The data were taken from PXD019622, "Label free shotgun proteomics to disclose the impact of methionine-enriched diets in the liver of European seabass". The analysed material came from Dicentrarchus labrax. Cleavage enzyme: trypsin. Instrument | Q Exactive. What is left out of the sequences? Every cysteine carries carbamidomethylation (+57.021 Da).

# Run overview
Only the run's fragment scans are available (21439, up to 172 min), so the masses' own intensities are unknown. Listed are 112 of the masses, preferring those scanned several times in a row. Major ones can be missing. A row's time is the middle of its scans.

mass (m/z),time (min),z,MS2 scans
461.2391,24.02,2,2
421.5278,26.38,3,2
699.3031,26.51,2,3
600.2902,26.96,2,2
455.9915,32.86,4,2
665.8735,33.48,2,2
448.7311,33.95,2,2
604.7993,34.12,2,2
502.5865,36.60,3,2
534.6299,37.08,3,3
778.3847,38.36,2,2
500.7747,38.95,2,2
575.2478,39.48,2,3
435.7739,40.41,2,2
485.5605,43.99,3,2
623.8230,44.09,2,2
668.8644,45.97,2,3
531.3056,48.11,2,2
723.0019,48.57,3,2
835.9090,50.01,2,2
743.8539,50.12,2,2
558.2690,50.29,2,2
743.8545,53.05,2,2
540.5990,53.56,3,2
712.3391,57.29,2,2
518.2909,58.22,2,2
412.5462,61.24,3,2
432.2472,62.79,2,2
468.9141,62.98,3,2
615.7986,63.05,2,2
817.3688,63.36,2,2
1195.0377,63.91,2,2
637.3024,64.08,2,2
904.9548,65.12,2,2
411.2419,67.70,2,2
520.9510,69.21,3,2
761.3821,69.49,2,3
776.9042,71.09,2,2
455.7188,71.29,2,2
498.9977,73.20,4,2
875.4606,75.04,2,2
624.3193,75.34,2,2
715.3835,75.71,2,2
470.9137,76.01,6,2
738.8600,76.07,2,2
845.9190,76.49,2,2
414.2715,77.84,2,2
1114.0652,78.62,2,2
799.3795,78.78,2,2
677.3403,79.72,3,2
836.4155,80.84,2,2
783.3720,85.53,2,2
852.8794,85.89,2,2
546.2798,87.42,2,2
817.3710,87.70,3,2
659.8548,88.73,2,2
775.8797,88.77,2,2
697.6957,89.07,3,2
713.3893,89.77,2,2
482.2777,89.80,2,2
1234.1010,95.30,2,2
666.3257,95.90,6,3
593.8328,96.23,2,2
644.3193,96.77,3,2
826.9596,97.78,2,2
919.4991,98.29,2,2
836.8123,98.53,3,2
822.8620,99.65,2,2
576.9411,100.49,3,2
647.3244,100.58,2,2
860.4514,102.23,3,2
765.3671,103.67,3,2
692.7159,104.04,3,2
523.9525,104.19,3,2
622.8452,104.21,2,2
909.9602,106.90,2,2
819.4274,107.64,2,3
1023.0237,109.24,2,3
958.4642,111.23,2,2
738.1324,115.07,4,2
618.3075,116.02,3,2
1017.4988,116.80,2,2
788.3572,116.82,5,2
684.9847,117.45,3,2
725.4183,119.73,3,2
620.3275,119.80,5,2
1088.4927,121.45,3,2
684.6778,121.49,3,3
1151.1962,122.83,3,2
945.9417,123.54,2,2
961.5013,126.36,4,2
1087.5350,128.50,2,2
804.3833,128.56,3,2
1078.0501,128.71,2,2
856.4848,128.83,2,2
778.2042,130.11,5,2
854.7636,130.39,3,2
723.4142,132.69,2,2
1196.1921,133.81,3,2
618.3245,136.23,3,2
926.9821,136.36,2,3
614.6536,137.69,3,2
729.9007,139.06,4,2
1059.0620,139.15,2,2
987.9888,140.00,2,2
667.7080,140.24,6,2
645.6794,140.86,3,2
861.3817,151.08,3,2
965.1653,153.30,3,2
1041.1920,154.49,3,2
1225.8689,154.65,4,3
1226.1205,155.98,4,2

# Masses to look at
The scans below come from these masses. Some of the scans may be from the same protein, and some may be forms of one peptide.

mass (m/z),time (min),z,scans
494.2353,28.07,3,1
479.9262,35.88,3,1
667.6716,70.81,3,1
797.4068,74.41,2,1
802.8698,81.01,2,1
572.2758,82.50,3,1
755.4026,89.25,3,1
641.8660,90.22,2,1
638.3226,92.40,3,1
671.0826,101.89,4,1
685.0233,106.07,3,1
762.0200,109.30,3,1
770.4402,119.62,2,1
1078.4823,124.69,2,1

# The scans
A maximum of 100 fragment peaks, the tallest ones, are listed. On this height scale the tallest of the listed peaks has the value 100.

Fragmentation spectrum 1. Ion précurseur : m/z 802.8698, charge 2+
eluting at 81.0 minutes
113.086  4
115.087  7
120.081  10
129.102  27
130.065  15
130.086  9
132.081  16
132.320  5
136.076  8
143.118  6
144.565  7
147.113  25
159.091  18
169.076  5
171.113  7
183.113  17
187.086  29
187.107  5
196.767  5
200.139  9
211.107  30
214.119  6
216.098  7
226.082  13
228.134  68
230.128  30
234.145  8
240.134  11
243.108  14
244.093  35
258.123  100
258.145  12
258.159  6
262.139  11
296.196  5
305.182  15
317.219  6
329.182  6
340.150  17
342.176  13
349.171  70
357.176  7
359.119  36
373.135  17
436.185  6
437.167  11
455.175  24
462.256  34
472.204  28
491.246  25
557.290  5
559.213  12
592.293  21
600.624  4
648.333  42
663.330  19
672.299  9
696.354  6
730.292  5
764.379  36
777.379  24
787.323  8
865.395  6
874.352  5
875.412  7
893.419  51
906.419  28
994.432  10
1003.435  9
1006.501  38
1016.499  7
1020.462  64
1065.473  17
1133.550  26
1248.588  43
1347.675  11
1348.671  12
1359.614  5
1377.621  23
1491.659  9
ID: INEDINEEWISDK
Certainty: 0.90
Lower-ranked matches: none close
Explained peaks: 129.102 [y1-H2O], 130.086 [y1-NH3], 147.113 [y1], 159.091 [imm W], 200.139 [a2], 211.107 [b2-NH3], 216.098 [int. NE-CO], 226.082 [int. NE-H2O], 228.134 [b2], 244.093 [int. NE], 262.139 [y2], 329.182 [a3], 340.150 [b3-NH3], 349.171 [y3], 357.176 [b3], 359.119 [int. NED], 373.135 [int. NEE], 455.175 [b4-NH3], 462.256 [y4], 472.204 [b4], 559.213 [int. NEEW], 648.333 [y5], 777.379 [y6], 906.419 [y7], 1003.435 [y8-NH3], 1020.462 [y8], 1133.550 [y9], 1359.614 [y11-H2O], 1377.621 [y11], 1491.659 [y12]

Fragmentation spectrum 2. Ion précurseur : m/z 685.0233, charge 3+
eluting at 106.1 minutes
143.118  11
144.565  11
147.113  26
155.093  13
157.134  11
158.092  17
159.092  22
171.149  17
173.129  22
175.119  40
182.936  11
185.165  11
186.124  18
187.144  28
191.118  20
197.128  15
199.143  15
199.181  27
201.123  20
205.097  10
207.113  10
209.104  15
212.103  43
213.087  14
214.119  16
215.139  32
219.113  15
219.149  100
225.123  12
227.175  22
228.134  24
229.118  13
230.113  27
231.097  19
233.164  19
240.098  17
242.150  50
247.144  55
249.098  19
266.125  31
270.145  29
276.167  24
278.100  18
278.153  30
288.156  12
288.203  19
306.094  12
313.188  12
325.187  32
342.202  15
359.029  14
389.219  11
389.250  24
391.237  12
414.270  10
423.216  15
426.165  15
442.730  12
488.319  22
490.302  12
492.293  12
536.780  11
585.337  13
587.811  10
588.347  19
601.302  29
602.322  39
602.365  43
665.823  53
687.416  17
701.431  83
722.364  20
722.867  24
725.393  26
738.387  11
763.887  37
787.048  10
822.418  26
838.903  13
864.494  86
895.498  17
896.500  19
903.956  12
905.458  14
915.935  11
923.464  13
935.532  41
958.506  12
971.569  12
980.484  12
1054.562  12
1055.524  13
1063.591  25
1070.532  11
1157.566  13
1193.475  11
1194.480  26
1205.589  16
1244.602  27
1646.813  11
ID: VFIQLAHSSFTGYPNLMK
Certainty: 0.99
Lower-ranked matches: none close
Explained peaks: 147.113 [y1], 219.149 [a2], 247.144 [b2], 278.153 [y2], 391.237 [y3], 822.418 [y7], 838.903 [y15-NH3^2], 896.500 [b8], 903.956 [y16^2], 905.458 [y8-H2O], 923.464 [y8], 1070.532 [y9], 1157.566 [y10], 1244.602 [y11]

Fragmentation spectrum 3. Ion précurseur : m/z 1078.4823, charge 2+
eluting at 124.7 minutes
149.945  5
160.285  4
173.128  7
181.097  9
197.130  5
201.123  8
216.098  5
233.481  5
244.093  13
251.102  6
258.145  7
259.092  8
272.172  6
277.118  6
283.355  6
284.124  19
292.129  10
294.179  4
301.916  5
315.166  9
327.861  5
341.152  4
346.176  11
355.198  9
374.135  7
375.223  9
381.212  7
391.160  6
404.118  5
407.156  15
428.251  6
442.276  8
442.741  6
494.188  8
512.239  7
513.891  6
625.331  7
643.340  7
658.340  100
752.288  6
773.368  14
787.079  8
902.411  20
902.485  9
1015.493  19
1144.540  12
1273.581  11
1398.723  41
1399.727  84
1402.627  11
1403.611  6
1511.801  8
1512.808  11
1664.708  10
ID: ISYQDFEEEIEDPADVEK
Certainty: 0.99
Lower-ranked matches: none close
Explained peaks: 173.128 [a2], 201.123 [b2], 258.145 [y2-H2O], 284.124 [int. DPA], 346.176 [b3-H2O], 375.223 [y3], 391.160 [int. QDF], 407.156 [int. YQD], 494.188 [int. SYQD], 512.239 [int. PADVE], 658.340 [y6], 773.368 [y7], 902.411 [y8], 1015.493 [y9], 1144.540 [y10], 1273.581 [y11], 1402.627 [y12], 1664.708 [y14]
Likely co-fragmented peptide: SQLSNLIPESSVSIAGELGPR, 2+, precursor 1077.58. Ions: 216.098 [b2], 272.172 [y2], 442.276 [y4], 643.340 [b6], 1398.723 [y14], 1511.801 [y15]

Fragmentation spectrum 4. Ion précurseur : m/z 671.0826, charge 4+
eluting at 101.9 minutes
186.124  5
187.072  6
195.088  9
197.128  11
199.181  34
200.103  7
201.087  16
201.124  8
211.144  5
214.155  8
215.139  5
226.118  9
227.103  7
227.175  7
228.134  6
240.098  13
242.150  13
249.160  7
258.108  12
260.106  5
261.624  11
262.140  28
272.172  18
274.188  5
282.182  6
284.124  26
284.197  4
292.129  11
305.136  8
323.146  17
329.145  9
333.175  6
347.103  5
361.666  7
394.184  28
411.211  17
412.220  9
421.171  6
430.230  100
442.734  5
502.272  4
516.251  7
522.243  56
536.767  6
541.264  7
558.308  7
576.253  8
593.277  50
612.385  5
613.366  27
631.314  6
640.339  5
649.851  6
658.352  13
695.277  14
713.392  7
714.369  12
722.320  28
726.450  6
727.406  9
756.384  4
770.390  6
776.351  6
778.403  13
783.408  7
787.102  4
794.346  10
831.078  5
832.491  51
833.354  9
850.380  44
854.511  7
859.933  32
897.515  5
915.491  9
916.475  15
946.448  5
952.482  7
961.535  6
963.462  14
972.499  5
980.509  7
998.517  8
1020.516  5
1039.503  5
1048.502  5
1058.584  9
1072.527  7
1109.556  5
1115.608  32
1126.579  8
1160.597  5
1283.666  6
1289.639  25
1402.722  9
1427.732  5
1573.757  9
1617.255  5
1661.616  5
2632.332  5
ID: HGQAQAEQIYQELLERDLEPADK
Certainty: 0.99
Lower-ranked matches: none close
Explained peaks: 187.072 [int. AD], 195.088 [b2], 199.181 [int. LL-CO], 200.103 [int. QA], 201.087 [int. AE], 214.155 [int. QI-CO], 227.103 [int. EP], 227.175 [int. LL], 240.098 [int. EQ-H2O], 242.150 [int. QI], 258.108 [int. EQ], 261.624 [b5^2], 262.140 [y2], 284.124 [int. PAD], 292.129 [int. YQ], 305.136 [b3-H2O], 323.146 [b3], 329.145 [int. QAE], 333.175 [y3], 361.666 [b7^2], 394.184 [b4], 412.220 [y4-H2O], 421.171 [int. YQE], 430.230 [y4], 522.243 [b5], 536.767 [y9^2], 541.264 [y5-H2O], 576.253 [b6-NH3], 593.277 [b6], 649.851 [y11^2], 714.369 [y12^2], 722.320 [b7], 778.403 [y13^2], 833.354 [b8-NH3], 850.380 [b8], 859.933 [y14^2], 916.475 [y15^2], 963.462 [b9], 980.509 [y16^2], 1072.527 [y9], 1427.732 [y12]

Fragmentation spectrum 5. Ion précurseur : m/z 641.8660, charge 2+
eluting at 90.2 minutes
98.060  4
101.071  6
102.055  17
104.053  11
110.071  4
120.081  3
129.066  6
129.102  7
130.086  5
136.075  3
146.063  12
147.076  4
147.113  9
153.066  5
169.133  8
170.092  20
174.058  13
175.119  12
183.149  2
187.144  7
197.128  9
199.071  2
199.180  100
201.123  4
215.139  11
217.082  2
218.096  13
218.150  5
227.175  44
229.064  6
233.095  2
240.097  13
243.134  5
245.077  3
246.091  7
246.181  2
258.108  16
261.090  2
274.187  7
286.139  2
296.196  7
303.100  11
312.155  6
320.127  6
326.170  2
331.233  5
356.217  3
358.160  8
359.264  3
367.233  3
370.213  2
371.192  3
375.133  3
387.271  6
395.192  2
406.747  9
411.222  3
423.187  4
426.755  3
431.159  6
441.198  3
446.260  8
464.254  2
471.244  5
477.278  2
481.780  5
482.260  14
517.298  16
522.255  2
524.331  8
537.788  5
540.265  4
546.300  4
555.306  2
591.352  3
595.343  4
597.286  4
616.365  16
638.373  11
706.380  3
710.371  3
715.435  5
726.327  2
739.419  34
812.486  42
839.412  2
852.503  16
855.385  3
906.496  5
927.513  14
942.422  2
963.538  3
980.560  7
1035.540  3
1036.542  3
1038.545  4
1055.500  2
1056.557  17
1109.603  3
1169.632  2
ID: LLEDPVVADIAK
Certainty: 0.99
Lower-ranked matches: none close
Explained peaks: 102.055 [imm E], 129.102 [y1-H2O], 130.086 [y1-NH3], 147.113 [y1], 199.180 [a2], 201.123 [y2-NH3], 218.150 [y2], 227.175 [b2], 286.139 [int. VAD], 296.196 [int. PVV], 312.155 [int. DPV], 331.233 [y3], 356.217 [b3], 358.160 [int. LED], 367.233 [int. PVVA], 371.192 [int. ADIA], 406.747 [y8^2], 411.222 [int. DPVV], 441.198 [int. EDPV], 446.260 [y4], 471.244 [b4], 482.260 [int. PVVAD], 517.298 [y5], 595.343 [int. PVVADI], 616.365 [y6], 715.435 [y7], 812.486 [y8], 927.513 [y9], 1038.545 [y10-H2O], 1056.557 [y10], 1169.632 [y11]

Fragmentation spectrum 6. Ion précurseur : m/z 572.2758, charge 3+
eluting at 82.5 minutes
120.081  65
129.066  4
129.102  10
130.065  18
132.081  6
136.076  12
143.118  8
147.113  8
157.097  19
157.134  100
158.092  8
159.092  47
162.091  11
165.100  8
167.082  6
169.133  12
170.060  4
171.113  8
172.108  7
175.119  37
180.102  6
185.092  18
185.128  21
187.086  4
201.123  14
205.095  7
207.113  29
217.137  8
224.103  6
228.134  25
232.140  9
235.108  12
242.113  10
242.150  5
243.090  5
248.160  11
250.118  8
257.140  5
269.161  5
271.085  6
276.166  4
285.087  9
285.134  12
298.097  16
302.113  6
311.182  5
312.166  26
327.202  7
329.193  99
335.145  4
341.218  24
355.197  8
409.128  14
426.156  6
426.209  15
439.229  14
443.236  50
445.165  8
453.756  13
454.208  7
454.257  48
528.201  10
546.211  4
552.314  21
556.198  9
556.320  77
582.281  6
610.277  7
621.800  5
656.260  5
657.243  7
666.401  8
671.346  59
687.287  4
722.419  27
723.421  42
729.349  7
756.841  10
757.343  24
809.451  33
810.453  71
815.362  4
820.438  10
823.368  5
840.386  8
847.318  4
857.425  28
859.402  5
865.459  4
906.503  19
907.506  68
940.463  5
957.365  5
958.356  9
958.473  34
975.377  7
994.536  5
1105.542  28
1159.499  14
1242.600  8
ID: ALQCHFTWDLNPGR
Certainty: 0.99
Lower-ranked matches: none close
Explained peaks: 120.081 [imm F], 157.134 [a2], 158.092 [y1-NH3], 159.092 [imm W], 165.100 [y3^2], 175.119 [y1], 185.128 [b2], 228.134 [int. LN], 232.140 [y2], 242.150 [int. LQ], 257.140 [int. HF-CO], 285.134 [int. HF], 298.097 [int. CH], 302.113 [int. WD], 311.182 [y3-H2O], 312.166 [y3-NH3], 329.193 [y3], 426.156 [int. QCH], 426.209 [y4-NH3], 443.236 [y4], 445.165 [int. CHF], 546.211 [int. CHFT], 556.320 [y5], 582.281 [a5], 610.277 [b5], 621.800 [y10^2], 671.346 [y6], 729.349 [a6], 756.841 [y12-H2O^2], 757.343 [b6], 840.386 [b7-H2O], 857.425 [y7], 940.463 [y8-H2O], 958.473 [y8], 1105.542 [y9], 1159.499 [b9], 1242.600 [y10]
Likely co-fragmented peptide: FSPSGLLYTR, 2+, precursor 570.81. Ions: 235.108 [b2], 276.166 [y2], 439.229 [y3], 552.314 [y4], 722.419 [y6], 809.451 [y7], 906.503 [y8]

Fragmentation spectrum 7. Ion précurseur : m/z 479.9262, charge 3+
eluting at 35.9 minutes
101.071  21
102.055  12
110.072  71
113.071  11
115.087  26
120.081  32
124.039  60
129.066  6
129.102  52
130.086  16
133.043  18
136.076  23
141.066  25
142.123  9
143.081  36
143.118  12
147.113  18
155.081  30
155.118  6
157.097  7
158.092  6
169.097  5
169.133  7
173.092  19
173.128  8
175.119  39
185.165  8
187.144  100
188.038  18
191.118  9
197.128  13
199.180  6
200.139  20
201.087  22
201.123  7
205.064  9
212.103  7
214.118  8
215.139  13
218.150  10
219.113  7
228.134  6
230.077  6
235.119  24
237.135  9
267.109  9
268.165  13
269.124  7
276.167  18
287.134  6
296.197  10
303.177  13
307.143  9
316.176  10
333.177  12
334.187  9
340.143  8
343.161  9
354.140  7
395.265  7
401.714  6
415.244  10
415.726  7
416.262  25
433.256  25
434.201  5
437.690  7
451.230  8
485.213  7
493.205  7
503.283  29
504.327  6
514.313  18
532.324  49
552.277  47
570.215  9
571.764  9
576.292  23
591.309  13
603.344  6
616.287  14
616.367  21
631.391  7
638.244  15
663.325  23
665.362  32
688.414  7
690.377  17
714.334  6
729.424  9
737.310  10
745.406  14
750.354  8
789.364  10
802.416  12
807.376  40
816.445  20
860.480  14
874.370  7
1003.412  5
ID: HPVVVVGSSCLQR
Certainty: 0.99
Lower-ranked matches: none close
Explained peaks: 101.071 [imm Q], 110.072 [imm H], 133.043 [imm C(cam)], 158.092 [y1-NH3], 175.119 [y1], 235.119 [b2], 296.197 [int. PVV], 303.177 [y2], 316.176 [b3-H2O], 334.187 [b3], 395.265 [int. PVVV], 415.244 [b4-H2O], 416.262 [y3], 433.256 [b4], 504.327 [a5], 514.313 [b5-H2O], 532.324 [b5], 576.292 [y4], 631.391 [b6], 663.325 [y5], 688.414 [b7], 750.354 [y6], 789.364 [y7-H2O], 807.376 [y7]

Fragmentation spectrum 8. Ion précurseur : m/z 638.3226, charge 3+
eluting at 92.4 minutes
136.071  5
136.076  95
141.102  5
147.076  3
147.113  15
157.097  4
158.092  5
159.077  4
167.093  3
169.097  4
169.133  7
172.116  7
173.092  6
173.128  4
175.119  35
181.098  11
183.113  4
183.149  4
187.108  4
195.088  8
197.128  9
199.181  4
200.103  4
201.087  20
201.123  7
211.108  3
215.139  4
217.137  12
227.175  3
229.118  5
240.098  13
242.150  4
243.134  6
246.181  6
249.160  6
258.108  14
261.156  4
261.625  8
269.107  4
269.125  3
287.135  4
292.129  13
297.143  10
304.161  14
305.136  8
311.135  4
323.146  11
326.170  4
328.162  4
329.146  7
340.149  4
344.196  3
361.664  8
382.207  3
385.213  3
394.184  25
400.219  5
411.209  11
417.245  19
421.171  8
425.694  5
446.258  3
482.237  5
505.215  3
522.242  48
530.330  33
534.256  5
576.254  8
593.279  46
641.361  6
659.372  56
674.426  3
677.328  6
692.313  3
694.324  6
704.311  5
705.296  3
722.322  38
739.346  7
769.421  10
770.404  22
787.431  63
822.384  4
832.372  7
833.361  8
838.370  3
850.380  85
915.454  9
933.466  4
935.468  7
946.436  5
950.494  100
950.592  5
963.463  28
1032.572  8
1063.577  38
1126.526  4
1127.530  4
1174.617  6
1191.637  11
Compared with scan 4, this peptide measures about 768.36 Da lighter. Recurring here: that scan's b4, b5, b5^2, b6, b7, b7^2, b8 and b9. Moved by the same mass: scan 4's y12 to 659.372 (y5 here).
ID: HGQAQAEQIYQELLER
Certainty: 0.99
Lower-ranked matches: none close
Explained peaks: 136.076 [imm Y], 158.092 [y1-NH3], 167.093 [a2], 173.092 [int. AE-CO], 175.119 [y1], 195.088 [b2], 199.181 [int. LL-CO], 200.103 [int. QA], 201.087 [int. AE], 215.139 [int. EL-CO], 227.175 [int. LL], 240.098 [int. EQ-H2O], 242.150 [int. QI], 243.134 [int. EL], 258.108 [int. EQ], 261.625 [b5^2], 287.135 [y2-NH3], 292.129 [int. YQ], 297.143 [b6^2], 304.161 [y2], 305.136 [b3-H2O], 311.135 [int. QAE-H2O], 323.146 [b3], 328.162 [int. QAQ], 329.146 [int. QAE], 361.664 [b7^2], 385.213 [y6-H2O^2], 394.184 [b4], 400.219 [y3-NH3], 417.245 [y3], 421.171 [int. YQE], 425.694 [b8^2], 482.237 [b9^2], 505.215 [b5-NH3], 522.242 [b5], 530.330 [y4], 534.256 [int. EQIY], 576.254 [b6-NH3], 593.279 [b6], 641.361 [y5-H2O], 659.372 [y5], 692.313 [b12^2], 694.324 [a7], 704.311 [b7-H2O], 705.296 [b7-NH3], 722.322 [b7], 769.421 [y6-H2O], 770.404 [y6-NH3], 787.431 [y6], 822.384 [a8], 832.372 [b8-H2O], 833.361 [b8-NH3], 850.380 [b8], 933.466 [y7-NH3], 935.468 [a9], 946.436 [b9-NH3], 950.494 [y7], 963.463 [b9], 1063.577 [y8], 1126.526 [b10], 1127.530 [b10 13C], 1174.617 [y9-NH3], 1191.637 [y9]

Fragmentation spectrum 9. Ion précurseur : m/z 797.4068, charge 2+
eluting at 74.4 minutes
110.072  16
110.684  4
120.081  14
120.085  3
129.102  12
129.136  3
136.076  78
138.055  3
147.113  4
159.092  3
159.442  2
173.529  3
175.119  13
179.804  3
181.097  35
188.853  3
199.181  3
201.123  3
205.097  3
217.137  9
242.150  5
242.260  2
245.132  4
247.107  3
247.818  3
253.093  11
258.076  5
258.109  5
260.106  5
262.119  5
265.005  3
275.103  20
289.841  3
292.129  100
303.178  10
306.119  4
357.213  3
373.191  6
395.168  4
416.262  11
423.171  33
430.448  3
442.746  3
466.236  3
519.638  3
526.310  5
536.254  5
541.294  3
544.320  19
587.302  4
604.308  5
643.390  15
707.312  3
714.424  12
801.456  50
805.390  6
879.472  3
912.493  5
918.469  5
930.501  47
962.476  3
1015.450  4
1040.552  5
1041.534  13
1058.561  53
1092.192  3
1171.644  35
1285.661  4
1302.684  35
ID: YQMLQESAVQLQR
Certainty: 0.99
Lower-ranked matches: none close
Explained peaks: 136.076 [imm Y], 175.119 [y1], 217.137 [int. ML-CO], 242.150 [int. LQ], 245.132 [int. ML], 258.109 [int. QE], 260.106 [int. QM], 275.103 [b2-NH3], 292.129 [b2], 303.178 [y2], 373.191 [int. QML], 416.262 [y3], 423.171 [b3], 526.310 [y4-H2O], 536.254 [b4], 544.320 [y4], 643.390 [y5], 714.424 [y6], 801.456 [y7], 912.493 [y8-H2O], 930.501 [y8], 1040.552 [y9-H2O], 1041.534 [y9-NH3], 1058.561 [y9], 1171.644 [y10], 1285.661 [y11-NH3], 1302.684 [y11]

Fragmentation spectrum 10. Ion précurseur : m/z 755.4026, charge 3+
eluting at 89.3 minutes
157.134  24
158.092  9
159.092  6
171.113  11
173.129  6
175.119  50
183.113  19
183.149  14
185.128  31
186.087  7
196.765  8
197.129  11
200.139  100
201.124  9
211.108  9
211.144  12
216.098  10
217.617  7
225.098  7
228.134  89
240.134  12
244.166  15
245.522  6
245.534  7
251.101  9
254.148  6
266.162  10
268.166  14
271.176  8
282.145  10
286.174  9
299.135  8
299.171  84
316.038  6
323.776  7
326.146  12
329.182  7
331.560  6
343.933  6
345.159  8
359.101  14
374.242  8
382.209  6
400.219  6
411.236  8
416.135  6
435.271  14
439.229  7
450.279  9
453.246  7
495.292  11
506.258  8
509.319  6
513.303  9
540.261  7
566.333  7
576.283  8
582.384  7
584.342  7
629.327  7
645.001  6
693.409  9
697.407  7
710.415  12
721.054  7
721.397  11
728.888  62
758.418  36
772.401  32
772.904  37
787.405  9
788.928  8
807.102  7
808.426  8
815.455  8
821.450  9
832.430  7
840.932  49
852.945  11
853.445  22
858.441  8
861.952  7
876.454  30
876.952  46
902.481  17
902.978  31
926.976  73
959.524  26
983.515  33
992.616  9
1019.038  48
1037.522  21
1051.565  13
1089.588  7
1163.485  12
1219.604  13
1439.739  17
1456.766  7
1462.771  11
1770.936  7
ID: NIALTAHSPFGSPGRPPELFR
Certainty: 0.99
Lower-ranked matches: none close
Explained peaks: 157.134 [int. IA-CO], 158.092 [y1-NH3], 175.119 [y1], 185.128 [int. IA], 200.139 [a2], 211.108 [b2-NH3], 225.098 [int. HS], 228.134 [b2], 268.166 [int. ALT-H2O], 271.176 [a3], 282.145 [b3-NH3], 286.174 [int. ALT], 299.135 [int. GSPG], 299.171 [b3], 435.271 [y3], 453.246 [b9^2], 495.292 [b5-H2O], 513.303 [b5], 566.333 [b6-H2O], 584.342 [b6], 693.409 [a7], 721.397 [b7], 728.888 [y13^2], 758.418 [y6], 772.401 [y14^2], 772.904 [y14^2 13C], 808.426 [b8], 840.932 [y15^2], 876.454 [y16^2], 876.952 [y16^2 13C], 926.976 [y17^2], 983.515 [y18^2], 1019.038 [y19^2], 1051.565 [y9-NH3], 1439.739 [y13-NH3], 1456.766 [y13]

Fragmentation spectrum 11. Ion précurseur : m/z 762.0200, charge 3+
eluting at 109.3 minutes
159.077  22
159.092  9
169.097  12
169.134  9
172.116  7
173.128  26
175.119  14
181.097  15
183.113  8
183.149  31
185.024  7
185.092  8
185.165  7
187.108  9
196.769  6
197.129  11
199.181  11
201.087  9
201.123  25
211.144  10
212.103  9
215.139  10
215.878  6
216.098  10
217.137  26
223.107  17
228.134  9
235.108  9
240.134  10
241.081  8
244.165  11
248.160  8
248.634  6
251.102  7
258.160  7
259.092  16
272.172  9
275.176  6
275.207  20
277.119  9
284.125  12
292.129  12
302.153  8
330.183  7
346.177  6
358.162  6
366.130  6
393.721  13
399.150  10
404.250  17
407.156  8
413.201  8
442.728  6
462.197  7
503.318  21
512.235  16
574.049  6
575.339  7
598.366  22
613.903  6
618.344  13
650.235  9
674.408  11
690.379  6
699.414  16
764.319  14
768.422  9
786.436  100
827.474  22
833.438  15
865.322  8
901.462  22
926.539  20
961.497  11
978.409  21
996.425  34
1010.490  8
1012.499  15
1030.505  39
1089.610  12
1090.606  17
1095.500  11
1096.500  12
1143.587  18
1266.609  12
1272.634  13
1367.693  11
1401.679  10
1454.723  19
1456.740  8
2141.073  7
Against scan 3, the neutral mass is about 128.09 Da heavier. Recurring here: scan 3's b2. Shifted by that mass: that scan's y3 to 503.318 (y4 here), y6 to 786.436 (y7 here), y7 to 901.462 (y8 here), y8 to 1030.505 (y9 here), y9 to 1143.587 (y10 here).
ID: ISYQDFEEEIEDPADVEKK
Certainty: 0.99
Lower-ranked matches: none close
Explained peaks: 173.128 [a2], 183.113 [b2-H2O], 201.123 [b2], 275.207 [y2], 284.125 [int. DPA], 346.177 [b3-H2O], 358.162 [int. IED], 393.721 [y7^2], 399.150 [int. DPAD], 404.250 [y3], 407.156 [int. YQD], 503.318 [y4], 512.235 [int. PADVE], 618.344 [y5], 768.422 [y7-H2O], 786.436 [y7], 901.462 [y8], 1012.499 [y9-H2O], 1030.505 [y9], 1143.587 [y10], 1272.634 [y11], 1401.679 [y12]

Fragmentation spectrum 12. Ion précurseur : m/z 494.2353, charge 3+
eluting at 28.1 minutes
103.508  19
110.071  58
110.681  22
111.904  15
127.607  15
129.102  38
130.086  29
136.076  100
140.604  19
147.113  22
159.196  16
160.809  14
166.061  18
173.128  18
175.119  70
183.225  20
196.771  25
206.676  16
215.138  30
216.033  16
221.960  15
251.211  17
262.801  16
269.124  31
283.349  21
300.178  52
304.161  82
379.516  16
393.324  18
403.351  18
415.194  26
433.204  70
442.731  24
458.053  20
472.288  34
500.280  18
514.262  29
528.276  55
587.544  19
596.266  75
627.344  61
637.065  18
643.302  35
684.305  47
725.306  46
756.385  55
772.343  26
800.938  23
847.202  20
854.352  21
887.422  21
ID: IEREVEEYEER
Certainty: 0.99
Lower-ranked matches: none close
Explained peaks: 136.076 [imm Y], 175.119 [y1], 215.138 [a2], 304.161 [y2], 415.194 [y3-H2O], 433.204 [y3], 500.280 [a4], 514.262 [int. EREV], 528.276 [b4], 596.266 [y4], 627.344 [b5], 684.305 [y10^2], 725.306 [y5], 756.385 [b6], 854.352 [y6]

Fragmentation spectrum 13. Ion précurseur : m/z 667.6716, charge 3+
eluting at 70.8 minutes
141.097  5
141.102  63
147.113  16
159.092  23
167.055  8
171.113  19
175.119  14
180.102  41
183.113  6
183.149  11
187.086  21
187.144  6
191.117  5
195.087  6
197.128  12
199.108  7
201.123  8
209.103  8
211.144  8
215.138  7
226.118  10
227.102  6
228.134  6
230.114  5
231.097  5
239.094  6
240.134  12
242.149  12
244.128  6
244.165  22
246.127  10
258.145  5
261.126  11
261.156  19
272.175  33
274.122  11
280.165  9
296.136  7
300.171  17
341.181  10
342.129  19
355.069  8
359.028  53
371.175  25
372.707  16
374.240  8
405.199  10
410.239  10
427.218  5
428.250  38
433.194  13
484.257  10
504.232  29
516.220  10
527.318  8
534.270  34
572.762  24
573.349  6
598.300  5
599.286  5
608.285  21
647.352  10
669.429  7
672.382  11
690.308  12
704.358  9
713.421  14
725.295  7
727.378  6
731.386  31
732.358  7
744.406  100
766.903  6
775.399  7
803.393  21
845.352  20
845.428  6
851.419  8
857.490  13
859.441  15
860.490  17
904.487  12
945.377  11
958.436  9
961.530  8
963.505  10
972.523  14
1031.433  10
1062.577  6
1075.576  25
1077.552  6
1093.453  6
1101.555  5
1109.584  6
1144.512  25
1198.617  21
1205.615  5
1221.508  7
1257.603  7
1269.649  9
ID: LWGTHHAPEDIPICLNK
Certainty: 0.99
Lower-ranked matches: none close
Explained peaks: 147.113 [y1], 159.092 [imm W], 244.128 [y2-NH3], 261.156 [y2], 272.175 [a2], 296.136 [int. GTH], 300.171 [b2], 342.129 [int. PED], 371.175 [int. PIC], 372.707 [y6^2], 374.240 [y3], 433.194 [int. GTHH], 484.257 [int. IPIC], 534.270 [y4], 572.762 [b10^2], 598.300 [int. PICLN], 647.352 [y5], 704.358 [a6], 727.378 [y6-NH3], 732.358 [b6], 744.406 [y6], 775.399 [a7], 803.393 [b7], 851.419 [y15^2], 857.490 [y7], 972.523 [y8], 1101.555 [y9], 1144.512 [b10], 1198.617 [y10], 1257.603 [b11], 1269.649 [y11]
Likely co-fragmented peptide: IM(ox)NTFSVVPSPK, 2+, precursor 668.35. Ions: 244.165 [y2], 261.126 [b2], 428.250 [y4], 527.318 [y5], 713.421 [y7], 860.490 [y8], 961.530 [y9], 1075.576 [y10]

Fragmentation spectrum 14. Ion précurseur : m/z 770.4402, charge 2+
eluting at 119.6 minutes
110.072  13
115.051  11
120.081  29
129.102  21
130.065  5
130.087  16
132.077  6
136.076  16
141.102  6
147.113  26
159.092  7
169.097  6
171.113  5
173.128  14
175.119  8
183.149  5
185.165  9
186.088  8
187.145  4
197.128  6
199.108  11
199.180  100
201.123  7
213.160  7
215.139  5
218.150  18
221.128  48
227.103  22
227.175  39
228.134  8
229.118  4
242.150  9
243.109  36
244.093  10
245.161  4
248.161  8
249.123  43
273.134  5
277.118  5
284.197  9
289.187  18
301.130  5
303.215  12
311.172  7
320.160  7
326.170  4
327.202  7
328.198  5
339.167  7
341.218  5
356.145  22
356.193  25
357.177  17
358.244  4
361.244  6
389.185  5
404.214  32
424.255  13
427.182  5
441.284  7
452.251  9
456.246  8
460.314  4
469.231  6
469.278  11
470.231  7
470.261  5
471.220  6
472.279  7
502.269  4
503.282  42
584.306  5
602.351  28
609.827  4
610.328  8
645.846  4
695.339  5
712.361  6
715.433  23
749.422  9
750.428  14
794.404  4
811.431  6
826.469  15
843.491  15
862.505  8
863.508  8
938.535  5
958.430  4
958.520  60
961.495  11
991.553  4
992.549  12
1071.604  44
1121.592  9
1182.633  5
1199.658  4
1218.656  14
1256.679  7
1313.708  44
ID: LLGGQLDQLVVDAAK
Certainty: 0.99
Lower-ranked matches: none close
Explained peaks: 115.051 [int. GG], 129.102 [y1-H2O], 130.087 [y1-NH3], 147.113 [y1], 171.113 [int. LG], 185.165 [int. LV-CO], 186.088 [int. GQ], 199.180 [a2], 201.123 [y2-NH3], 213.160 [int. LV], 218.150 [y2], 227.175 [b2], 228.134 [int. LGG], 229.118 [int. LD], 242.150 [int. QL], 243.109 [int. GGQ], 244.093 [int. DQ], 284.197 [b3], 289.187 [y3], 341.218 [b4], 356.193 [int. LGGQ], 357.177 [int. QLD], 404.214 [y4], 441.284 [a5], 452.251 [b5-NH3], 456.246 [int. DQLV], 469.278 [b5], 470.261 [int. LDQL], 503.282 [y5], 602.351 [y6], 715.433 [y7], 826.469 [y8-NH3], 843.491 [y8], 938.535 [b9], 958.520 [y9], 1071.604 [y10], 1182.633 [y11-NH3], 1199.658 [y11], 1256.679 [y12], 1313.708 [y13]
Likely co-fragmented peptide: TFAPEEISAMVLTK, 2+, precursor 768.90. Ions: 248.161 [y2], 249.123 [b2], 320.160 [b3], 361.244 [y3], 460.314 [y4], 749.422 [y7], 862.505 [y8], 991.553 [y9]

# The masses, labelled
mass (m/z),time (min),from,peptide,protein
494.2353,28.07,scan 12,IEREVEEYEER,Interferon-induced GTP-binding protein Mx (Q3L897)
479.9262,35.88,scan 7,HPVVVVGSSCLQR,"NADH-ubiquinone oxidoreductase 75 kDa subunit, mitochondrial (A0A8C4ES99)"
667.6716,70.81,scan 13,LWGTHHAPEDIPICLNK,alcohol dehydrogenase (NADP(+)) (A0A8P4KMF4)
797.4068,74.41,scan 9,YQMLQESAVQLQR,Interferon-induced GTP-binding protein Mx (Q3L897)
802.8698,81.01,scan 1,INEDINEEWISDK,"NADH-ubiquinone oxidoreductase 75 kDa subunit, mitochondrial (A0A8C4ES99)"
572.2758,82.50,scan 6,ALQCHFTWDLNPGR,Interferon-induced protein with tetratricopeptide repeats 1-like (A0A8C4E7B8)
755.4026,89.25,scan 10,NIALTAHSPFGSPGRPPELFR,alcohol dehydrogenase (NADP(+)) (A0A8P4KMF4)
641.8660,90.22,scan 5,LLEDPVVADIAK,alcohol dehydrogenase (NADP(+)) (A0A8P4KMF4)
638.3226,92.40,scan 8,HGQAQAEQIYQELLER,Interferon-induced protein with tetratricopeptide repeats 1-like (A0A8C4E7B8)
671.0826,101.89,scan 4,HGQAQAEQIYQELLERDLEPADK,Interferon-induced protein with tetratricopeptide repeats 1-like (A0A8C4E7B8)
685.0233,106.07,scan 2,VFIQLAHSSFTGYPNLMK,Interferon-induced GTP-binding protein Mx (Q3L897)
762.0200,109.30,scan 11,ISYQDFEEEIEDPADVEKK,Interferon-induced GTP-binding protein Mx (Q3L897)
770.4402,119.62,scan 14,LLGGQLDQLVVDAAK,"Arf-GAP with coiled-coil, ANK repeat and PH domain-containing protein (A0A8C4ETB8)"
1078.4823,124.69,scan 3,ISYQDFEEEIEDPADVEK,Interferon-induced GTP-binding protein Mx (Q3L897)

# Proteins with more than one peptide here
- Scans 1 and 7: 2 peptides of NADH-ubiquinone oxidoreductase 75 kDa subunit, mitochondrial (A0A8C4ES99). These scans cover residues 284-296 and 478-490 of its 734 residues.
- Scans 2, 3, 9, 11 and 12: 5 peptides of Interferon-induced GTP-binding protein Mx (Q3L897). These scans cover residues 87-105, 392-402, 446-463 and 568-580 of its 626 residues.
- Scans 4, 6 and 8: 3 peptides of Interferon-induced protein with tetratricopeptide repeats 1-like (A0A8C4E7B8). These scans cover residues 15-28 and 344-366 of its 436 residues.
- Scans 5, 10 and 13: 3 peptides of alcohol dehydrogenase (NADP(+)) (zgc:56622, A0A8P4KMF4). These scans cover residues 89-105, 212-232 and 240-251 of its 325 residues.